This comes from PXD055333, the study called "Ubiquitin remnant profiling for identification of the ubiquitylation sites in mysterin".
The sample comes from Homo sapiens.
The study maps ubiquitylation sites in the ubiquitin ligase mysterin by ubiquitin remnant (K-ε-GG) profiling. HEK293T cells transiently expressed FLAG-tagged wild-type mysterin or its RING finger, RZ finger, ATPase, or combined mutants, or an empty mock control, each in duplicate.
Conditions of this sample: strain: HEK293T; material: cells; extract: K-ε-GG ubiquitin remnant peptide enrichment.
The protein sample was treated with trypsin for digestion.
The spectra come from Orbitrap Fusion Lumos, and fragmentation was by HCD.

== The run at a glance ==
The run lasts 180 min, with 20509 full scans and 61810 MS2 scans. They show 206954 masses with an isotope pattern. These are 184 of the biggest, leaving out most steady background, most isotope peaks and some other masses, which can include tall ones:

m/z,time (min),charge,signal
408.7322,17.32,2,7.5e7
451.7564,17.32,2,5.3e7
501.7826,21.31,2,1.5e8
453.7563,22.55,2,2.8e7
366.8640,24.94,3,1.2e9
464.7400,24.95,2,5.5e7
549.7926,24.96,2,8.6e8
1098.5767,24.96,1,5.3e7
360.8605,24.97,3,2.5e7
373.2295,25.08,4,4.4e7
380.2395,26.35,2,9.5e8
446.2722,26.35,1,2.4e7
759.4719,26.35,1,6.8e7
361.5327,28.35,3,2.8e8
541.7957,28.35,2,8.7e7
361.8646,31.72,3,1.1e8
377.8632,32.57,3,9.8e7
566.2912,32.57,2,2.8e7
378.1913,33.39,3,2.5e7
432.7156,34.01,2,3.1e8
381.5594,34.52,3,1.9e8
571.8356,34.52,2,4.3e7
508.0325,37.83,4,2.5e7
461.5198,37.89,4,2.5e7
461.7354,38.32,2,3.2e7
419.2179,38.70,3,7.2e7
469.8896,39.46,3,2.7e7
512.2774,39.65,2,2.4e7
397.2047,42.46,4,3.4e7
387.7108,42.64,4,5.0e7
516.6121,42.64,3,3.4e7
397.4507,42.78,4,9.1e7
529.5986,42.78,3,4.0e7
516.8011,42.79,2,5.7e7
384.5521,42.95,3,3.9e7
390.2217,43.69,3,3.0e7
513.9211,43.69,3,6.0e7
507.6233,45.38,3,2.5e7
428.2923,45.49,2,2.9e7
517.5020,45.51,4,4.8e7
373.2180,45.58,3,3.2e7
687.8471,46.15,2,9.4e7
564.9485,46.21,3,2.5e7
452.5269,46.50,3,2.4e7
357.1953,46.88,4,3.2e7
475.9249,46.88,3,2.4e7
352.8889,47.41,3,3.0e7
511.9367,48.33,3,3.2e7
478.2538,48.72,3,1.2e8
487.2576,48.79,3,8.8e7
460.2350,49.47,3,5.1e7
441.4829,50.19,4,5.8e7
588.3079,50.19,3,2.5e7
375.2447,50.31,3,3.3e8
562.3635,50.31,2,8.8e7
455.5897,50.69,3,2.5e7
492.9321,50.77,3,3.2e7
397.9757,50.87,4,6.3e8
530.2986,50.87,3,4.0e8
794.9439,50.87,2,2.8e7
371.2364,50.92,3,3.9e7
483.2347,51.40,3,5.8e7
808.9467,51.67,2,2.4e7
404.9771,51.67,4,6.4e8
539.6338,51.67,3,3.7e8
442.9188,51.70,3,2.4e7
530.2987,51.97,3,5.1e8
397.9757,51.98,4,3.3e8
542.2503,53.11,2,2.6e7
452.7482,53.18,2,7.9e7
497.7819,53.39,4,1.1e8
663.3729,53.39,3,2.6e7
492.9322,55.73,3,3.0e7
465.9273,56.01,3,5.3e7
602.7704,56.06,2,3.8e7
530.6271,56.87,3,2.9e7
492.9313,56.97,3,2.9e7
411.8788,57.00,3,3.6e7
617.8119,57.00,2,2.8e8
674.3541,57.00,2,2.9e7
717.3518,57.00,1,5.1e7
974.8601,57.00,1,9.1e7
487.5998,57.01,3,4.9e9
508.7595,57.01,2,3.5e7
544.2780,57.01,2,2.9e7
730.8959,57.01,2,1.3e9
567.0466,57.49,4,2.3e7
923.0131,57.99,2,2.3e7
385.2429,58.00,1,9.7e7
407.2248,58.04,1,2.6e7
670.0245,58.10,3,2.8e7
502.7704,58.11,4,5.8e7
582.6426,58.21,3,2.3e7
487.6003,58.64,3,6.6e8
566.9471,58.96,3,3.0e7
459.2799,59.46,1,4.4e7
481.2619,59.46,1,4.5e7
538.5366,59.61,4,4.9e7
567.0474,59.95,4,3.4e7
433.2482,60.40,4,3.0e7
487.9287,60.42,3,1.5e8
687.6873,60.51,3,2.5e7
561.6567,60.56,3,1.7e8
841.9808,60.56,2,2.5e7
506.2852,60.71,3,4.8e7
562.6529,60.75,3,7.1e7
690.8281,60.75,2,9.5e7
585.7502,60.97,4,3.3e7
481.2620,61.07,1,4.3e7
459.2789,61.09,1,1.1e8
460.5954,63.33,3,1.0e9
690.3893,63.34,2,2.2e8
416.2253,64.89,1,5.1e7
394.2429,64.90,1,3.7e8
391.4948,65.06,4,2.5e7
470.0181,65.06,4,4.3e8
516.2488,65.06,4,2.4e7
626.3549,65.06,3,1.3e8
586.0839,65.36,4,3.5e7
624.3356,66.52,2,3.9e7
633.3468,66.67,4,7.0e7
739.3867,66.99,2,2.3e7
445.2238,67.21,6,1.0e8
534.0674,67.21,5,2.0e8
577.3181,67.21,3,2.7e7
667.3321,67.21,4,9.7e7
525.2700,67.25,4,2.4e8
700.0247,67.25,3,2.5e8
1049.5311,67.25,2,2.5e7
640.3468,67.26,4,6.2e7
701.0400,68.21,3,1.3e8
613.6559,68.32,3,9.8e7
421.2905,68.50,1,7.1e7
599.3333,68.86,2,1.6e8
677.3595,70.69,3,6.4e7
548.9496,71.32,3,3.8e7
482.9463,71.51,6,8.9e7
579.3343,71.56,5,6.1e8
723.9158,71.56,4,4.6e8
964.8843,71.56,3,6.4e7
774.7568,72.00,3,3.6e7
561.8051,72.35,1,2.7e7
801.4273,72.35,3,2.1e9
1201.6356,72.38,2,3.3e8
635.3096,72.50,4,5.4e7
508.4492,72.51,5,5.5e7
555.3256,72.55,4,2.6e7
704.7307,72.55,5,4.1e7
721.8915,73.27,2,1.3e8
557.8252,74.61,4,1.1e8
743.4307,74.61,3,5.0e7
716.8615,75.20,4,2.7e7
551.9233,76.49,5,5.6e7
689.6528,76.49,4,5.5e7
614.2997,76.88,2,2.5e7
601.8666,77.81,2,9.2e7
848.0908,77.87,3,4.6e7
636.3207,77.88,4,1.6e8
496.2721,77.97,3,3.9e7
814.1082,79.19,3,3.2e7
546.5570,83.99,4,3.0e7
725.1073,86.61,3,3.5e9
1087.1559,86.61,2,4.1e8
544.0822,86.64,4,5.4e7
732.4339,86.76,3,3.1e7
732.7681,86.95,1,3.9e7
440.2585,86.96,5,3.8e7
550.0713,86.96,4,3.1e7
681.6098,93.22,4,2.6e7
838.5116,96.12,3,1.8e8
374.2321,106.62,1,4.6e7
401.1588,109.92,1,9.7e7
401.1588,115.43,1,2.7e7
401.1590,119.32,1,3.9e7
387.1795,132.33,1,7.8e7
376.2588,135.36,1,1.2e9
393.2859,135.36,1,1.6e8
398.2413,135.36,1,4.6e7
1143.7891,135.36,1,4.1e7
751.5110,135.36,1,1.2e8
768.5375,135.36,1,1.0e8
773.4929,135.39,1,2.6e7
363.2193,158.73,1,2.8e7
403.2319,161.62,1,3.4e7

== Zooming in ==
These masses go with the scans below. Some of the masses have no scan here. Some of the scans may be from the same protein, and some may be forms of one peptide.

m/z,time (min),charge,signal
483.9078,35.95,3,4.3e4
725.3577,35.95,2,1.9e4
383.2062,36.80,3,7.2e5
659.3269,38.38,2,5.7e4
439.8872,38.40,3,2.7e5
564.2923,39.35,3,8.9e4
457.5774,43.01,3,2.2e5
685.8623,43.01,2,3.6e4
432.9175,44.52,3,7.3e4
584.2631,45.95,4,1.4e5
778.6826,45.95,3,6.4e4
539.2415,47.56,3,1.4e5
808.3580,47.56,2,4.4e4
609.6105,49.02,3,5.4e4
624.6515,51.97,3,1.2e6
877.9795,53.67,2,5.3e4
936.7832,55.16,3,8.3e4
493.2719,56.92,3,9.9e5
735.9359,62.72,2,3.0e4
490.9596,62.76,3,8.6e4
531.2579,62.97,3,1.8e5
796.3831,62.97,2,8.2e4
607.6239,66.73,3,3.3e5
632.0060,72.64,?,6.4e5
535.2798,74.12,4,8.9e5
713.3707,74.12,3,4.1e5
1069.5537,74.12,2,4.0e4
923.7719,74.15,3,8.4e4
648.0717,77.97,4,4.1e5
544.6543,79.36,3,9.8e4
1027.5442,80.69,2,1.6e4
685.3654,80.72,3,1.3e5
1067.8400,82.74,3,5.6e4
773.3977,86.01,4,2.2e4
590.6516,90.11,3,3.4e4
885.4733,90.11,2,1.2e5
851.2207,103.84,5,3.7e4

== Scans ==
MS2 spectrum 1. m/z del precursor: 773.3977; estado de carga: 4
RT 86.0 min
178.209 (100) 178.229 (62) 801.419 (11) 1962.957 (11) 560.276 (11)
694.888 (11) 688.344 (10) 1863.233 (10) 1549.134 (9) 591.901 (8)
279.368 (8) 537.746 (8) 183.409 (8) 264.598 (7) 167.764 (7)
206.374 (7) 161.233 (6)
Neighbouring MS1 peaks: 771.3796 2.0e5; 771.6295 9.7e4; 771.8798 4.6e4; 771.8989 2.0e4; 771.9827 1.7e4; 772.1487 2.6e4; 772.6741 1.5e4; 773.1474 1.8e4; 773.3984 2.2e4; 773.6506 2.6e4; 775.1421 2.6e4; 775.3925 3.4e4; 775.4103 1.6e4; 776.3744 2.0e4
Peak annotations: y5 560.276, y6 +Q 688.344, y7 +L 801.419, b17 1962.957
Call: ATKVGK[+114.0429]DELFALEQSC[+57.0215]AQVVLQAANER via the M+1 peak (35%) or ATK[+114.0429]VGKDELFALEQSC[+57.0215]AQVVLQAANER via the M+1 peak (25%)

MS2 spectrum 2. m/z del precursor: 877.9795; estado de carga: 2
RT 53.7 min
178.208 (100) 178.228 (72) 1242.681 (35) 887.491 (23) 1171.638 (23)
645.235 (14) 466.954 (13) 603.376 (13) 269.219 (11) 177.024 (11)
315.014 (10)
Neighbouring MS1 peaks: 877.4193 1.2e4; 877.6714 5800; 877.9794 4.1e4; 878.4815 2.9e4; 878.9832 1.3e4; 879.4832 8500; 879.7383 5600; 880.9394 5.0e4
Peak annotations: y9 887.491, y12 +GNL 1171.638, y13 +A 1242.681
Call: VNGK[+114.0429]AGNLGGGVVTIER (60%)

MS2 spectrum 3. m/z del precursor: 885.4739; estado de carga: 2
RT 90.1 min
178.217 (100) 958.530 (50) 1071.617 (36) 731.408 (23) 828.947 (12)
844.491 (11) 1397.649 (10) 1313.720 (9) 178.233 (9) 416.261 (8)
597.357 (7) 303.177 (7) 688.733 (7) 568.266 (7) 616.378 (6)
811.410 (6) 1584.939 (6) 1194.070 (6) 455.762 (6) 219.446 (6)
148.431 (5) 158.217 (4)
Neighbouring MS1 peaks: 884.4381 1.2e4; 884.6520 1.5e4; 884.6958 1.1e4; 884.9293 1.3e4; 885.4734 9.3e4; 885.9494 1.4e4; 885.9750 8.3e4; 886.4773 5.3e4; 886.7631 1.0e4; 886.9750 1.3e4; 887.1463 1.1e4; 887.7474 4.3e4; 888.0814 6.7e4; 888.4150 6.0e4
Peak annotations: y2 +QR 303.177, y3 +I 416.261, y5 +SI 616.378, y6 +D 731.408, y7 +I 844.491, y8 +N 958.530, y9 +L 1071.617, y13++ 828.947
Call: [+42.0106]-ADLDK[+114.0429]LNIDSIIQR (99%)

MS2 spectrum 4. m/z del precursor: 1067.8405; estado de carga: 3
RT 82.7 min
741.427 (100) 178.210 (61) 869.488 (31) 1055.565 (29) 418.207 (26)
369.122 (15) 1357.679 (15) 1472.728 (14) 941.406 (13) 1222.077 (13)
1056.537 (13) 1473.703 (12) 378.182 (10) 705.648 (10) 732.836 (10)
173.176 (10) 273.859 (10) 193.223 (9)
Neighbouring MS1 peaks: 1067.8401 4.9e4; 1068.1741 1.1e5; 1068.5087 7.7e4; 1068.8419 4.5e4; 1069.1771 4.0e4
Peak annotations: y3 +QDR 418.207, y6 +PLI 741.427, y7 +Q 869.488, y8 +W 1055.565, y11 +SSQ 1357.679, y12 +D 1472.728, b3-NH3 369.122, b9-H2O 941.406
Call: QPC[+57.0215]ASQSSLK[+114.0429]DINWDSSQWQPLIQDR (60%)

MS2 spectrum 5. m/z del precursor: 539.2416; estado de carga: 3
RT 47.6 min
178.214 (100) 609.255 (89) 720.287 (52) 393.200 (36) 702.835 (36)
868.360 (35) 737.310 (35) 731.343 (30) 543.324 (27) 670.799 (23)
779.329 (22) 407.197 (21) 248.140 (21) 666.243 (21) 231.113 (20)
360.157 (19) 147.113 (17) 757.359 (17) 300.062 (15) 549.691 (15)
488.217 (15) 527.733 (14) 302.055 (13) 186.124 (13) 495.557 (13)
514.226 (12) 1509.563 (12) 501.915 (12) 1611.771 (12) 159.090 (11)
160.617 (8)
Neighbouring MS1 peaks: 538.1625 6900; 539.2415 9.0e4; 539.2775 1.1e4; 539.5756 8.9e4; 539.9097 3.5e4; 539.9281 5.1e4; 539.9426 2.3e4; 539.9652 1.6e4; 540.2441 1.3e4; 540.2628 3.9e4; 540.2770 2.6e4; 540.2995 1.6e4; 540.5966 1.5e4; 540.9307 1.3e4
Peak annotations: y1 +K 147.113, y3 +ME 407.197, y5 +SD 609.255, y6 +Q 737.310, y7 +M 868.360, y10++ +TEK[+114.0429] 670.799, y6-NH3 720.287, b3-NH3 360.157, b4-H2O 488.217, b5-NH3 731.343, a2 248.140
Call: QFTEK[+114.0429]MQSDMEK (99%)

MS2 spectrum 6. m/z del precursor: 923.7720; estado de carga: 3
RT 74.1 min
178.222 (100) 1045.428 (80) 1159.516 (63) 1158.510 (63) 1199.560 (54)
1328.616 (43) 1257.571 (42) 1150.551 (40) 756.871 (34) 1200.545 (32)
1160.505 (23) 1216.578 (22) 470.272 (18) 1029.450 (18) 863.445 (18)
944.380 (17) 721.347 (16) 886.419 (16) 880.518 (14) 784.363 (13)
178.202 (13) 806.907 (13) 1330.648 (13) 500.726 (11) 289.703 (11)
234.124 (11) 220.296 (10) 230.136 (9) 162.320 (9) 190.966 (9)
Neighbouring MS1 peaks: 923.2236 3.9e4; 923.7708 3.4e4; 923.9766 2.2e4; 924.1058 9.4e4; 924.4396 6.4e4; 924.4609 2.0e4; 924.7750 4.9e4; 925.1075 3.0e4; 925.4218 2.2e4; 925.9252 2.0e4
Peak annotations: y7 944.380, y8 +T 1045.428, y9 +I 1158.510, y10 +V 1257.571, y11 +A 1328.616, b9 1029.450, b11 +GL 1199.560, b12++ +K[+114.0429] 721.347, b13++ +A 756.871, y9 13C 1159.516
Call: TPVDRDTEDGLK[+114.0429]AVITC[+57.0215]YDTETR (90%)

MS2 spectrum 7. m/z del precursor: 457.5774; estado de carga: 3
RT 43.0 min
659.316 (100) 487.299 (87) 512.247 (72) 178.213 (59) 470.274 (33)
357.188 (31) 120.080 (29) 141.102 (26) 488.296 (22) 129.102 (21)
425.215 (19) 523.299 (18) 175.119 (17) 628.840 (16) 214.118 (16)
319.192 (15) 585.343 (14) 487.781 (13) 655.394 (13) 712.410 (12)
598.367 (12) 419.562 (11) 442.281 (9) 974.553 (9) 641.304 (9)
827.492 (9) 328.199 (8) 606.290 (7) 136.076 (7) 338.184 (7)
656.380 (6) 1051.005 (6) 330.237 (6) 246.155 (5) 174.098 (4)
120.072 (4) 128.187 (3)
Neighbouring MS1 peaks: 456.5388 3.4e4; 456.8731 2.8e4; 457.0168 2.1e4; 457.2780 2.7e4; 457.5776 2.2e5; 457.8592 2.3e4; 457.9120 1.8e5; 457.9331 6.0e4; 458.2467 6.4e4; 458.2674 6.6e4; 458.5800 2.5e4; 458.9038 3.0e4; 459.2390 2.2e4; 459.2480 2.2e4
Peak annotations: y1 +R 175.119, y2 +Y 338.184, y3 +S 425.215, y4 +S 512.247, y5 +F 659.316, b3 +RAE 357.188, b4 +I 470.274, b5 +K[+114.0429] 712.410, y5-H2O 641.304, a4 442.281, F immonium 120.080, Y immonium 136.076
Call: RAEIK[+114.0429]FSSYR (99%)

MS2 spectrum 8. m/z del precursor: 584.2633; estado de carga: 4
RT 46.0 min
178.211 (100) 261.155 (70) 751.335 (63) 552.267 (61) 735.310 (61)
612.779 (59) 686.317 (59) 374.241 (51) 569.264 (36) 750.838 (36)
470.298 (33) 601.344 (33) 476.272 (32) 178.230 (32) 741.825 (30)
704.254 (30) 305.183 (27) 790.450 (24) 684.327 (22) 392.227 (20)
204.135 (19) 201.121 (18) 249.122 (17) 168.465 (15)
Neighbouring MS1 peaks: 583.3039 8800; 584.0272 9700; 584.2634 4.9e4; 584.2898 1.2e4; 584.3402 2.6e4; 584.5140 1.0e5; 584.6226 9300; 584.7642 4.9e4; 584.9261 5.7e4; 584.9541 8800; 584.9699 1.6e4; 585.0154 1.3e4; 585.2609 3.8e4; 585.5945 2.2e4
Peak annotations: y2 +GK 204.135, y3 +T 305.183, y6 +YTD 684.327, y11++ 569.264, y12++ +S 612.779, y13++ +F 686.317, y14++ +E 750.838, b6 735.310, y14-H2O++ 741.825, y14++ 13C 751.335
Call: TK[+114.0429]SC[+57.0215]SGVEFSTSGHAYTDTGK (90%)

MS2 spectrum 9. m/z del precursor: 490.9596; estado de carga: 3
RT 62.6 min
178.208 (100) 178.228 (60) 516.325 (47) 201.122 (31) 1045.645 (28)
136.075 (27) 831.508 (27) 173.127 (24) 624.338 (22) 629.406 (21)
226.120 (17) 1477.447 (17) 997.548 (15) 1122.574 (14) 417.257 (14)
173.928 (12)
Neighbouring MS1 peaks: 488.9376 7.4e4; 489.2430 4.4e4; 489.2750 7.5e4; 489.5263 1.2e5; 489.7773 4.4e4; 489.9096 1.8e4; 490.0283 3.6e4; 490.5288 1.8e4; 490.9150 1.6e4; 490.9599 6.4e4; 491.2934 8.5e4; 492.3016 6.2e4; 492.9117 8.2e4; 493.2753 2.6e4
Peak annotations: y2 +K[+114.0429]R 417.257, y3 +V 516.325, y4 +I 629.406, y6 +TT 831.508, y8 +TL 1045.645, b2 +LS 201.122, a2 173.127, int(PQ) 226.120
Call: LSPQTLTTIVK[+114.0429]R (99%)

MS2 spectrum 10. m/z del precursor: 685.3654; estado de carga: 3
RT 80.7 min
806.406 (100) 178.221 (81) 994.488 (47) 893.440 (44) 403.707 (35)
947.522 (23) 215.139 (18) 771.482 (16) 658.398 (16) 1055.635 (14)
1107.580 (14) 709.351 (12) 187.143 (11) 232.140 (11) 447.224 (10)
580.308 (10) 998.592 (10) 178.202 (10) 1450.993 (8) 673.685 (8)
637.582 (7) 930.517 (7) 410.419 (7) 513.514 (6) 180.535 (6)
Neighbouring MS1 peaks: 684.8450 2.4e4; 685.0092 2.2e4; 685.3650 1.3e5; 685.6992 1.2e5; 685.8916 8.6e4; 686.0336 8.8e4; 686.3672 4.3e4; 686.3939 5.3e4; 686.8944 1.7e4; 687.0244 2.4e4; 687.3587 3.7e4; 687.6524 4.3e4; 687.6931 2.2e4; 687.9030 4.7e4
Peak annotations: y4 580.308, y5 +E 709.351, y6 +P 806.406, y6++ 403.707, y7 +S 893.440, y7++ 447.224, y8 +T 994.488, y9 +L 1107.580, b2 +IT 215.139, b7 947.522, a2 187.143
Call: ITLK[+114.0429]ETFLTSPEELYR (90%)

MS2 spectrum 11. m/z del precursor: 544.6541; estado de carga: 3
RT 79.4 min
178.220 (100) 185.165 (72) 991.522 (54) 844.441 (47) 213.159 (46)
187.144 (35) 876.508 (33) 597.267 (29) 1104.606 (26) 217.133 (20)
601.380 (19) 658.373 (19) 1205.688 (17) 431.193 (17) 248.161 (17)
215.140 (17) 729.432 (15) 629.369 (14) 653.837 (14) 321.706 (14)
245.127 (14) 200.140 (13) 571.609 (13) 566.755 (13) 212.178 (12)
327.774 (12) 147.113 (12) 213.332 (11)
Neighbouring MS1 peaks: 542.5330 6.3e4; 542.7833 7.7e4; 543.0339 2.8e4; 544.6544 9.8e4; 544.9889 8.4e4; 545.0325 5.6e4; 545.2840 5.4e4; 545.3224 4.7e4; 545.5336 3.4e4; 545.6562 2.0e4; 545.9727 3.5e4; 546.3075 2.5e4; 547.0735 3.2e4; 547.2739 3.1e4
Peak annotations: y4 601.380, y5 +Q 729.432, y6 +F 876.508, y7 +D 991.522, y8 +L 1104.606, b2 +LV 213.159, a2 185.165
Call: LVLTTLDFQK[+114.0429]ALR (99%)

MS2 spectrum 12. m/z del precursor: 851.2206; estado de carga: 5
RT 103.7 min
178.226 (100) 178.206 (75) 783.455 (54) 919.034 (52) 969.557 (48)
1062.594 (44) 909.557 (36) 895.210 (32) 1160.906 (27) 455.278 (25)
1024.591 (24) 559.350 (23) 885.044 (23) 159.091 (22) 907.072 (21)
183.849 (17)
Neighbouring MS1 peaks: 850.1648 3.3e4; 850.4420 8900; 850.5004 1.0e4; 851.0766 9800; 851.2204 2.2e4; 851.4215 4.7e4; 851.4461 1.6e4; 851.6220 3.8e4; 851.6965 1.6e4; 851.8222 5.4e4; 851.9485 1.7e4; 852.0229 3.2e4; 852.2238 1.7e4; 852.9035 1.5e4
Peak annotations: y13++ 783.455, y16++ +ASI 919.034, y17++ +T 969.557, y18++ +W 1062.594, W immonium 159.091
Call: EC[+57.0215]VDGVLGGEDYNHNNINQWTASIVEQSLTHLVKLGK[+114.0429] (50%) or EC[+57.0215]VDGVLGGEDYNHNNINQWTASIVEQSLTHLVK[+114.0429]LGK (10%)

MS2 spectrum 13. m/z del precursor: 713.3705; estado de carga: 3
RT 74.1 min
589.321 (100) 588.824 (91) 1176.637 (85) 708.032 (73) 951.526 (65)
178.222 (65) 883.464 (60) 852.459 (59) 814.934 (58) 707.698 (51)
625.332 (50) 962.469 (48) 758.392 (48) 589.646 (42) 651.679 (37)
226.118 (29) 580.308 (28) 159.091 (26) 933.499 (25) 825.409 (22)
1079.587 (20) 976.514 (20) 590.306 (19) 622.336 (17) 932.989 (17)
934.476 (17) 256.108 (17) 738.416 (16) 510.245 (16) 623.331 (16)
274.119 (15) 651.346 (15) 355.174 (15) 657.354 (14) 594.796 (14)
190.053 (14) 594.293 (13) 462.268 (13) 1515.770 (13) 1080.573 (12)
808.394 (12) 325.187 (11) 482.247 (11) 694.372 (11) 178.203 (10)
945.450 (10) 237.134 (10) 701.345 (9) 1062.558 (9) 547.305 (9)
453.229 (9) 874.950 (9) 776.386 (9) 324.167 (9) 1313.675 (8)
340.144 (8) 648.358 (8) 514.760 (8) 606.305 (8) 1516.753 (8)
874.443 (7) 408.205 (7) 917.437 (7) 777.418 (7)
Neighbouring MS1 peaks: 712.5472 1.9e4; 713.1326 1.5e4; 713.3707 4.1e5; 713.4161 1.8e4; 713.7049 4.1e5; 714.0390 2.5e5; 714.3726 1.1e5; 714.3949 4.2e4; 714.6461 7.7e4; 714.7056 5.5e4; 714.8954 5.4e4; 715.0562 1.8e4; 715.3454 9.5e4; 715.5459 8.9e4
Peak annotations: y4 462.268, y5 +Y 625.332, y6 +I 738.416, y7 +N 852.459, y8 +V 951.526, y9 +Q 1079.587, y10 +P 1176.637, y10++ 588.824, y11++ +H 657.354, y13 +AM 1515.770, y13++ 758.392, y14++ +I 814.934, y15++ +H 883.464, y16++ +V 932.989, y16+++ 622.336, y17++ +S 976.514, y17+++ 651.346, b2 +WS 274.119, b4 +VH 510.245, b5 +I 623.331, b6 +A 694.372, b7 +M 825.409, b8 +H 962.469, b10++ +PQ 594.293, y9-NH3 1062.558, y10-NH3++ 580.308, y15-NH3++ 874.950, b2-H2O 256.108, b3-H2O 355.174, a8 934.476, p-NH3+++ 707.698, int(PQ) 226.118, int(VH) 237.134, int(SVH) 324.167, int(PQV) 325.187, int(AMH) 340.144, int(HIAM) 453.229, W immonium 159.091, y10++ 13C 589.321, b10++ 13C 594.796, p-NH3+++ 13C 708.032, y16++ 13C 933.499
Call: WSVHIAMHPQVNIYSVTR (99%)

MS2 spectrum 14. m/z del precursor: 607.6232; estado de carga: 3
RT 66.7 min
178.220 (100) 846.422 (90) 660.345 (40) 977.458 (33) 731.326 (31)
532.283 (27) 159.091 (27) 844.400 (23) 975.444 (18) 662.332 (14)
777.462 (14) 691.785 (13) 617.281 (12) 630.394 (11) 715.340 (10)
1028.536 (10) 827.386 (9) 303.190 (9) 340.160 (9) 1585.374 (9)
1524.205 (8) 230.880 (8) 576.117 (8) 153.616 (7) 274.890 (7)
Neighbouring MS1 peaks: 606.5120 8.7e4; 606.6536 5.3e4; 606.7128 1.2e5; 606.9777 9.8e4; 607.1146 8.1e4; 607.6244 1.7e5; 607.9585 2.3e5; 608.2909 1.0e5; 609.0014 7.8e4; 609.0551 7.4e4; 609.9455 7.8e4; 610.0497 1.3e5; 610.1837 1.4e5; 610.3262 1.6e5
Peak annotations: y3 +K[+114.0429]DR 532.283, y4 +Q 660.345, y5 +W 846.422, y6 +M 977.458, y10++ 715.340, b5 617.281, b6 +N 731.326, b7 +L 844.400, b8 +M 975.444, b7-NH3 827.386, int(PQN) 340.160, W immonium 159.091
Call: YPMPQNLMWQK[+114.0429]DR (99%)

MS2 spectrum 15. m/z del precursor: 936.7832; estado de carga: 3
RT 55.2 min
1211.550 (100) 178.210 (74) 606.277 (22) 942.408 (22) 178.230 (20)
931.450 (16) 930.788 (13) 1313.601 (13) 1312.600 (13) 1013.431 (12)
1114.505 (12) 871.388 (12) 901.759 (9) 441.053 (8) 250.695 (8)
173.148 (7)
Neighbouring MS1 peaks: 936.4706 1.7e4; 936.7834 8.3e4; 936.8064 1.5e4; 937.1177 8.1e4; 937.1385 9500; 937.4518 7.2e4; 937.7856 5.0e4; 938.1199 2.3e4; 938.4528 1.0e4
Peak annotations: y7 871.388, y8 +A 942.408, y9 +A 1013.431, y10 +T 1114.505, y11 +P 1211.550, y11++ 606.277, y12 +T 1312.600, p-H2O+++ 930.788, y12 13C 1313.601
Call: SGLQQGK[+114.0429]GNVDGVAATPTAASASC[+57.0215]QYR (60%)

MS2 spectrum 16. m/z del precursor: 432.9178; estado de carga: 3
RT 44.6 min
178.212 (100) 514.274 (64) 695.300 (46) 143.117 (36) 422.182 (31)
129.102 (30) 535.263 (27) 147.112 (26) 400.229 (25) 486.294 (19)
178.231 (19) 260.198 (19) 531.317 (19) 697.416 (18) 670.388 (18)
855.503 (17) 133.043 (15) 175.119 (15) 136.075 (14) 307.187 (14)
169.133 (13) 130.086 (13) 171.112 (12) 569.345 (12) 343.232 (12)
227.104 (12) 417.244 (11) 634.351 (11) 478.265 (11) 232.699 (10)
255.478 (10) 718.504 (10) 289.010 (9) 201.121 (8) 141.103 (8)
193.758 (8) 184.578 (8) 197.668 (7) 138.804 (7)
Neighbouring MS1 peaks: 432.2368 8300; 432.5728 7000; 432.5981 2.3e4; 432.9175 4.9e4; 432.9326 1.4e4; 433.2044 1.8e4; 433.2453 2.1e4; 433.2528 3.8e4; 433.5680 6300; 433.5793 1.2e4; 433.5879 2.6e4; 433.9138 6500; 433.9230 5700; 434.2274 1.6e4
Peak annotations: y1 +R 175.119, y4 +PGA 400.229, y5 +N 514.274, b4 569.345, b5 +T 670.388
Call: K[+114.0429]LVNTINPGAR (99%)

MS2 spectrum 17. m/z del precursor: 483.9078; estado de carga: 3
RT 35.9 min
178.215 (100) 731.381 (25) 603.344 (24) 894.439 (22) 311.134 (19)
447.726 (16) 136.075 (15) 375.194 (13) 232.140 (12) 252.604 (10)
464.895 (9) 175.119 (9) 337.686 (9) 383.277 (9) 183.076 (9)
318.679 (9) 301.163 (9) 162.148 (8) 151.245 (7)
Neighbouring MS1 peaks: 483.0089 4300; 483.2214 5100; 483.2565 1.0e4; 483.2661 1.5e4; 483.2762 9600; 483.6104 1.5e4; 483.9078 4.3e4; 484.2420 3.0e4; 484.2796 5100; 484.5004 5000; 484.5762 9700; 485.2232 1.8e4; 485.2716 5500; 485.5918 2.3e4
Peak annotations: y1 +R 175.119, y3 +EA 375.194, y5++ +GK[+114.0429] 337.686, y6 +G 731.381, y7 +Y 894.439, y7++ 447.726, b2-H2O 183.076, b3-H2O 311.134, Y immonium 136.075
Call: EAQQVYGGK[+114.0429]EAR (90%)

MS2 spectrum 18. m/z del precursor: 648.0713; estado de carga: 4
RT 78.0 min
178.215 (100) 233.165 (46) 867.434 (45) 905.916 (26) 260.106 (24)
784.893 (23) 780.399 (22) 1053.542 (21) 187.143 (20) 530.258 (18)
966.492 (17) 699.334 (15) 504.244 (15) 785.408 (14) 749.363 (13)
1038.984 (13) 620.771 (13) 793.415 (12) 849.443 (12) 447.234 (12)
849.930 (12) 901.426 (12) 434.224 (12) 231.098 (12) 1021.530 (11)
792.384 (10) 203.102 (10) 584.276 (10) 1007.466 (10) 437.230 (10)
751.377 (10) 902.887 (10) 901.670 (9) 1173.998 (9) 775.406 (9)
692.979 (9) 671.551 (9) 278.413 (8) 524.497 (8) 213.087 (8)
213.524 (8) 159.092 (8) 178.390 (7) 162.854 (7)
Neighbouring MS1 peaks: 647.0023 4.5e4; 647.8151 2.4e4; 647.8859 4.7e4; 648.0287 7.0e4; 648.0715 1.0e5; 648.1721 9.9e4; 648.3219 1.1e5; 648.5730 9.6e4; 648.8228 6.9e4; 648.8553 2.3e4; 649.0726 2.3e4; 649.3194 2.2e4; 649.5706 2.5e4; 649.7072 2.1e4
Peak annotations: y3 +YHK 447.234, y6 +GYI 780.399, y7 +S 867.434, y7++ 434.224, y8 +V 966.492, y9 +S 1053.542, y13++ 749.363, y14++ +A 784.893, b2 +MQ 260.106, b8 1021.530
Call: MQSALK[+114.0429]TFAVDETSVSGYIYHK (90%)

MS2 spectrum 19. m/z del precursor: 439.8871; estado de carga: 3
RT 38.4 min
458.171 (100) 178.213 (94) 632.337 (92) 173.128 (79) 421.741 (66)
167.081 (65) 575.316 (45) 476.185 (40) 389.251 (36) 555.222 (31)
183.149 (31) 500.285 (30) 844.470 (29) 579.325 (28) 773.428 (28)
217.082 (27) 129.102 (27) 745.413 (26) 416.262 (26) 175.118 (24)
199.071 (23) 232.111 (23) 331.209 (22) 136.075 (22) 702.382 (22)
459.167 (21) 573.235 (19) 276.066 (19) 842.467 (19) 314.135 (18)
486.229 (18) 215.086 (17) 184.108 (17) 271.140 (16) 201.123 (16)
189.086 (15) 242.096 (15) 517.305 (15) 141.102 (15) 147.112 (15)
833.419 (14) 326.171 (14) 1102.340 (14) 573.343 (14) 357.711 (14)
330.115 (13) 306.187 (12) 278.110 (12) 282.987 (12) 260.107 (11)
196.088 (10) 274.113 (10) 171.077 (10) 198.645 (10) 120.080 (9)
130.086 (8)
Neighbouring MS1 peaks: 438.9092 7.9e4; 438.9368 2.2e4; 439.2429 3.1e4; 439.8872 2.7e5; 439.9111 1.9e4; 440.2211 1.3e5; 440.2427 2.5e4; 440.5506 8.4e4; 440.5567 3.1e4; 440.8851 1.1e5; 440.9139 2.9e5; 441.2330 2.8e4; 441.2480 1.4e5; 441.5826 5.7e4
Peak annotations: y1 +K 147.112, y2 +K[+114.0429] 389.251, y3 +Q 517.305, y4 +D 632.337, y5 +L 745.413, y6 +P 842.467, y6++ 421.741, b2 +QM 260.107, b4 +SE 476.185, b5 +P 573.235, y1-H2O 129.102, y1-NH3 130.086, y3-NH3 500.285, b2-H2O 242.096, b3-NH3 330.115, b4-H2O 458.171, b5-H2O 555.222, a2 232.111, int(SEP) 314.135, int(PLD) 326.171, int(DQK[+114.0429]) 486.229
Call: QMSEPLDQK[+114.0429]K (99%)

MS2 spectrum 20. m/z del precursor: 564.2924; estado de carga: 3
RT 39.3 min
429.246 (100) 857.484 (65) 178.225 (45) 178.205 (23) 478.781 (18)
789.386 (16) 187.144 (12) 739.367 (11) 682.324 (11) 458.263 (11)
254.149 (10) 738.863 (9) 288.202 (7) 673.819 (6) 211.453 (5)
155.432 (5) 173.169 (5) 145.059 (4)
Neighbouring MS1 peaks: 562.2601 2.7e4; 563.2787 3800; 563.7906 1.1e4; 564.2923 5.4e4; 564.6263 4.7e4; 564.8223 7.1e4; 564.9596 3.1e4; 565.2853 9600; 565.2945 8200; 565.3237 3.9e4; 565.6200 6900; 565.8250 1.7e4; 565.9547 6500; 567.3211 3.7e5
Peak annotations: y4 458.263, y10++ 682.324, y11++ +I 738.863, y12++ +T 789.386, y10-NH3++ 673.819, a2 187.144, y11++ 13C 739.367
Call: ITIC[+57.0215]KSC[+57.0215]QK[+114.0429]PVDK (50%) or ITIC[+57.0215]K[+114.0429]SC[+57.0215]QKPVDK (30%) or ITIC[+57.0215]KSC[+57.0215]QKPVDK[+114.0429] (10%)

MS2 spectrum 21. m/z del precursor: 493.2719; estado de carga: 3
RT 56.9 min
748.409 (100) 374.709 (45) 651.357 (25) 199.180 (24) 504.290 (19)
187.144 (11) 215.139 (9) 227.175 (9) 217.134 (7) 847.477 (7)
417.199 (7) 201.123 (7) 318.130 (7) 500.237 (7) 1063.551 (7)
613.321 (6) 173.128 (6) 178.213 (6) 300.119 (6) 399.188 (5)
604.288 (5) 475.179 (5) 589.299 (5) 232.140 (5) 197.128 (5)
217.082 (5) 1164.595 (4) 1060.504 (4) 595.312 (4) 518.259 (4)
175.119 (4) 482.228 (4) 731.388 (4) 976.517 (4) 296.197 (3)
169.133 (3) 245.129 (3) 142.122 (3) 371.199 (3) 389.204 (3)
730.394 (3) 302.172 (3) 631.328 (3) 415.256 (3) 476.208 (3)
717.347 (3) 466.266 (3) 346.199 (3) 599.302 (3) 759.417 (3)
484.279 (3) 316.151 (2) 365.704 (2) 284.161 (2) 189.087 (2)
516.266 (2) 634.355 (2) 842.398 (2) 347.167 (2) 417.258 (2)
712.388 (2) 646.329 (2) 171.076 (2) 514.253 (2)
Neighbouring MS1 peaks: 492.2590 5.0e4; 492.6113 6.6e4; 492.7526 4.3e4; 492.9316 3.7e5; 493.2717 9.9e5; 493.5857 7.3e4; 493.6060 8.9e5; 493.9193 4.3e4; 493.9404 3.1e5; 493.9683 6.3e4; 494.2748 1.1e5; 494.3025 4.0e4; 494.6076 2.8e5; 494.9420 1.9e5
Peak annotations: y1 +R 175.119, y2 +K[+114.0429] 417.258, y3 +S 504.290, y4 +F 651.357, y5 +P 748.409, y5++ 374.709, y6 +V 847.477, y7 +E 976.517, y8 +S 1063.551, y9 +T 1164.595, b2 +IT 215.139, b4 +VT 415.256, b6 +SE 631.328, b7 +V 730.394, y5-NH3 731.388, y5-H2O++ 365.704, b2-H2O 197.128, b3-H2O 296.197, b5-H2O 484.279, b6-H2O 613.321, b7-H2O 712.388, a2 187.144, int(TS-H2O) 171.076, int(TV-CO) 173.128, int(TS) 189.087, int(TV) 201.123, int(SE) 217.082, int(PF-CO) 217.134, int(PF) 245.129, int(TVT-H2O) 284.161, int(TSE-H2O) 300.119, int(TVT) 302.172, int(SEV) 316.151, int(TSE) 318.130, int(TVTS) 389.204, int(VTSE) 417.199
Call: ITVTSEVPFSK[+114.0429]R (99%)

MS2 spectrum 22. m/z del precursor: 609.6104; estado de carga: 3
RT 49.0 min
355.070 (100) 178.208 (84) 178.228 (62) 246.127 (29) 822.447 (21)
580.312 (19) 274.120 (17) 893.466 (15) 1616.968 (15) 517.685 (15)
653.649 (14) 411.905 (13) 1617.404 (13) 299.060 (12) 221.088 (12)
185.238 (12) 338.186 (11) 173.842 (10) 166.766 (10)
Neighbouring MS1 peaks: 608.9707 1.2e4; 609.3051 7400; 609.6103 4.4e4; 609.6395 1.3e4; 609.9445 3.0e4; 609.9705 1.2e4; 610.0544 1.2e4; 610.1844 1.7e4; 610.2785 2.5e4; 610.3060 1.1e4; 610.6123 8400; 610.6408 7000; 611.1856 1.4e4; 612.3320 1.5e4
Peak annotations: y2 +YR 338.186, y4 +EL 580.312, y5 +K[+114.0429] 822.447, b2 +C[+57.0215]I 274.120, a2 246.127
Call: C[+57.0215]IEC[+57.0215]NQEAK[+114.0429]ELYR (90%)

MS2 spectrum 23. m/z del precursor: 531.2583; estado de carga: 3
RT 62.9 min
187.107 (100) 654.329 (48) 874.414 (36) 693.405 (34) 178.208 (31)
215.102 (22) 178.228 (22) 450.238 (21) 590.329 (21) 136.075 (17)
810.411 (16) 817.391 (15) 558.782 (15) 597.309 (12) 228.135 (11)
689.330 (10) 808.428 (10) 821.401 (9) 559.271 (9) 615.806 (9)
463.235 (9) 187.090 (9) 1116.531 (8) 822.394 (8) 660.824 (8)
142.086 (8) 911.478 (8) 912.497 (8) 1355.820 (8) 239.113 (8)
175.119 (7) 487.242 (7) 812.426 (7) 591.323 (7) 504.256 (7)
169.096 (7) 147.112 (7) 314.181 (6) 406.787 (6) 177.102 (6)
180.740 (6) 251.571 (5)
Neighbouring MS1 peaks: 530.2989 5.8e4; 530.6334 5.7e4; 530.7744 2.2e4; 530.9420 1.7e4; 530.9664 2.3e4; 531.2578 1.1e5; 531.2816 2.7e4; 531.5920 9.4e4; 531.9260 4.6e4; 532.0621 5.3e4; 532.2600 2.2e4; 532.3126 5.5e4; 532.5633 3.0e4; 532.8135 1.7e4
Peak annotations: y1 +K 147.112, y4 +GM[+15.9949]V 450.238, y5 +F 597.309, y6 +G 654.329, y7 +Y 817.391, y8 +G 874.414, y9 +K[+114.0429] 1116.531, y9++ 558.782, y10++ +N 615.806, y11++ +F 689.330, b2 +DV 215.102, y6-CH4SO 590.329, y8-CH4SO 810.411, a2 187.107, int(FNK[+114.0429]) 504.256, Y immonium 136.075
Call: DVFNK[+114.0429]GYGFGM[+15.9949]VK (99%)

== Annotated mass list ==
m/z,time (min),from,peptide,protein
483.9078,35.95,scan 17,EAQQVYGGK[+114.0429]EAR,PTGES2
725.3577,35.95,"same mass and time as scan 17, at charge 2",EAQQVYGGK[+114.0429]EAR,PTGES2
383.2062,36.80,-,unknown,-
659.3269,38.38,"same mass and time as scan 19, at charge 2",QMSEPLDQK[+114.0429]K,PEX1
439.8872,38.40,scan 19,QMSEPLDQK[+114.0429]K,PEX1
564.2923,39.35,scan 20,ITIC[+57.0215]KSC[+57.0215]QK[+114.0429]PVDK (site uncertain),ARV1
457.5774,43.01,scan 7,RAEIK[+114.0429]FSSYR,PTGES2
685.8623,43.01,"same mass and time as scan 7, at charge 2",RAEIK[+114.0429]FSSYR,PTGES2
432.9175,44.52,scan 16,K[+114.0429]LVNTINPGAR,UPF1
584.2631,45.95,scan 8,TK[+114.0429]SC[+57.0215]SGVEFSTSGHAYTDTGK,VDAC3
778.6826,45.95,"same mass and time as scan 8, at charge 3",TK[+114.0429]SC[+57.0215]SGVEFSTSGHAYTDTGK,VDAC3
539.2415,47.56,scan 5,QFTEK[+114.0429]MQSDMEK,TRIM27
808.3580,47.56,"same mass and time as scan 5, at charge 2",QFTEK[+114.0429]MQSDMEK,TRIM27
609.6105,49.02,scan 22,C[+57.0215]IEC[+57.0215]NQEAK[+114.0429]ELYR,ARV1
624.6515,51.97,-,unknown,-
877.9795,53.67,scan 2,VNGK[+114.0429]AGNLGGGVVTIER (uncertain),"RPL22, if the peptide is right"
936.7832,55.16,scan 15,SGLQQGK[+114.0429]GNVDGVAATPTAASASC[+57.0215]QYR (uncertain),"ARV1, if the peptide is right"
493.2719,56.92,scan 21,ITVTSEVPFSK[+114.0429]R,RPL22
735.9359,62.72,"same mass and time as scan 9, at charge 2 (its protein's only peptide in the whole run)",LSPQTLTTIVK[+114.0429]R,GCA (rests on one peptide)
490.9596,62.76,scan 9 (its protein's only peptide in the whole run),LSPQTLTTIVK[+114.0429]R,GCA (rests on one peptide)
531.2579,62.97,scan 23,DVFNK[+114.0429]GYGFGM[+15.9949]VK,VDAC3
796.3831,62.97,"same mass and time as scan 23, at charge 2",DVFNK[+114.0429]GYGFGM[+15.9949]VK,VDAC3
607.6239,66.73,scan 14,YPMPQNLMWQK[+114.0429]DR,KLHL11
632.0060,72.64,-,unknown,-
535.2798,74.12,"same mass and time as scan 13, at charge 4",WSVHIAMHPQVNIYSVTR,FSCN1
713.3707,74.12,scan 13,WSVHIAMHPQVNIYSVTR,FSCN1
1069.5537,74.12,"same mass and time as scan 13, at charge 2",WSVHIAMHPQVNIYSVTR,FSCN1
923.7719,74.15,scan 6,TPVDRDTEDGLK[+114.0429]AVITC[+57.0215]YDTETR,KLHL11
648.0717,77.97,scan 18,MQSALK[+114.0429]TFAVDETSVSGYIYHK,UPF1
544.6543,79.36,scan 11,LVLTTLDFQK[+114.0429]ALR,PEX1
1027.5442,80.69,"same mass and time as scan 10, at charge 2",ITLK[+114.0429]ETFLTSPEELYR,AHSA1
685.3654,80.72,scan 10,ITLK[+114.0429]ETFLTSPEELYR,AHSA1
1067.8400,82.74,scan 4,QPC[+57.0215]ASQSSLK[+114.0429]DINWDSSQWQPLIQDR (uncertain),"UPF1, if the peptide is right"
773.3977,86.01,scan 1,ATKVGK[+114.0429]DELFALEQSC[+57.0215]AQVVLQAANER via the M+1 peak (only a guess),"FSCN1, if the peptide is right"
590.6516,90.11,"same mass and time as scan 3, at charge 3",[+42.0106]-ADLDK[+114.0429]LNIDSIIQR,PPP1CC
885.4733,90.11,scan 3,[+42.0106]-ADLDK[+114.0429]LNIDSIIQR,PPP1CC
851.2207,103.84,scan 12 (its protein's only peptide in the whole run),EC[+57.0215]VDGVLGGEDYNHNNINQWTASIVEQSLTHLVKLGK[+114.0429] (only a guess),"DYNLT3, if the peptide is right (rests on one peptide)"

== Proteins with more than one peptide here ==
- Scans 6 and 14: 2 peptides of Kelch-like protein 11 (KLHL11, Q9NVR0). These scans cover residues 510-532 and 672-684 of its 708 residues.
- Scans 7 and 17: 2 peptides of Prostaglandin E synthase 2 (PTGES2, Q9H7Z7). These scans cover residues 137-146 and 217-228 of its 377 residues.
- Scans 8 and 23: 2 peptides of Non-selective voltage-gated ion channel VDAC3 (VDAC3, Q9Y277). These scans cover residues 16-28 and 33-53 of its 283 residues.
- Scans 11 and 19: 2 peptides of Peroxisomal ATPase PEX1 (PEX1, O43933). These scans cover residues 360-369 and 807-819 of its 1283 residues.
- Scans 16 and 18: 2 peptides of Regulator of nonsense transcripts 1 (UPF1, Q92900). These scans cover residues 434-455 and 929-939 of its 1129 residues. Scan 4 may belong here too.
- Scans 20 and 22: 2 peptides of Protein ARV1 (ARV1, Q9H2C2). These scans cover residues 34-46 and 55-67 of its 271 residues. Scan 15 may belong here too.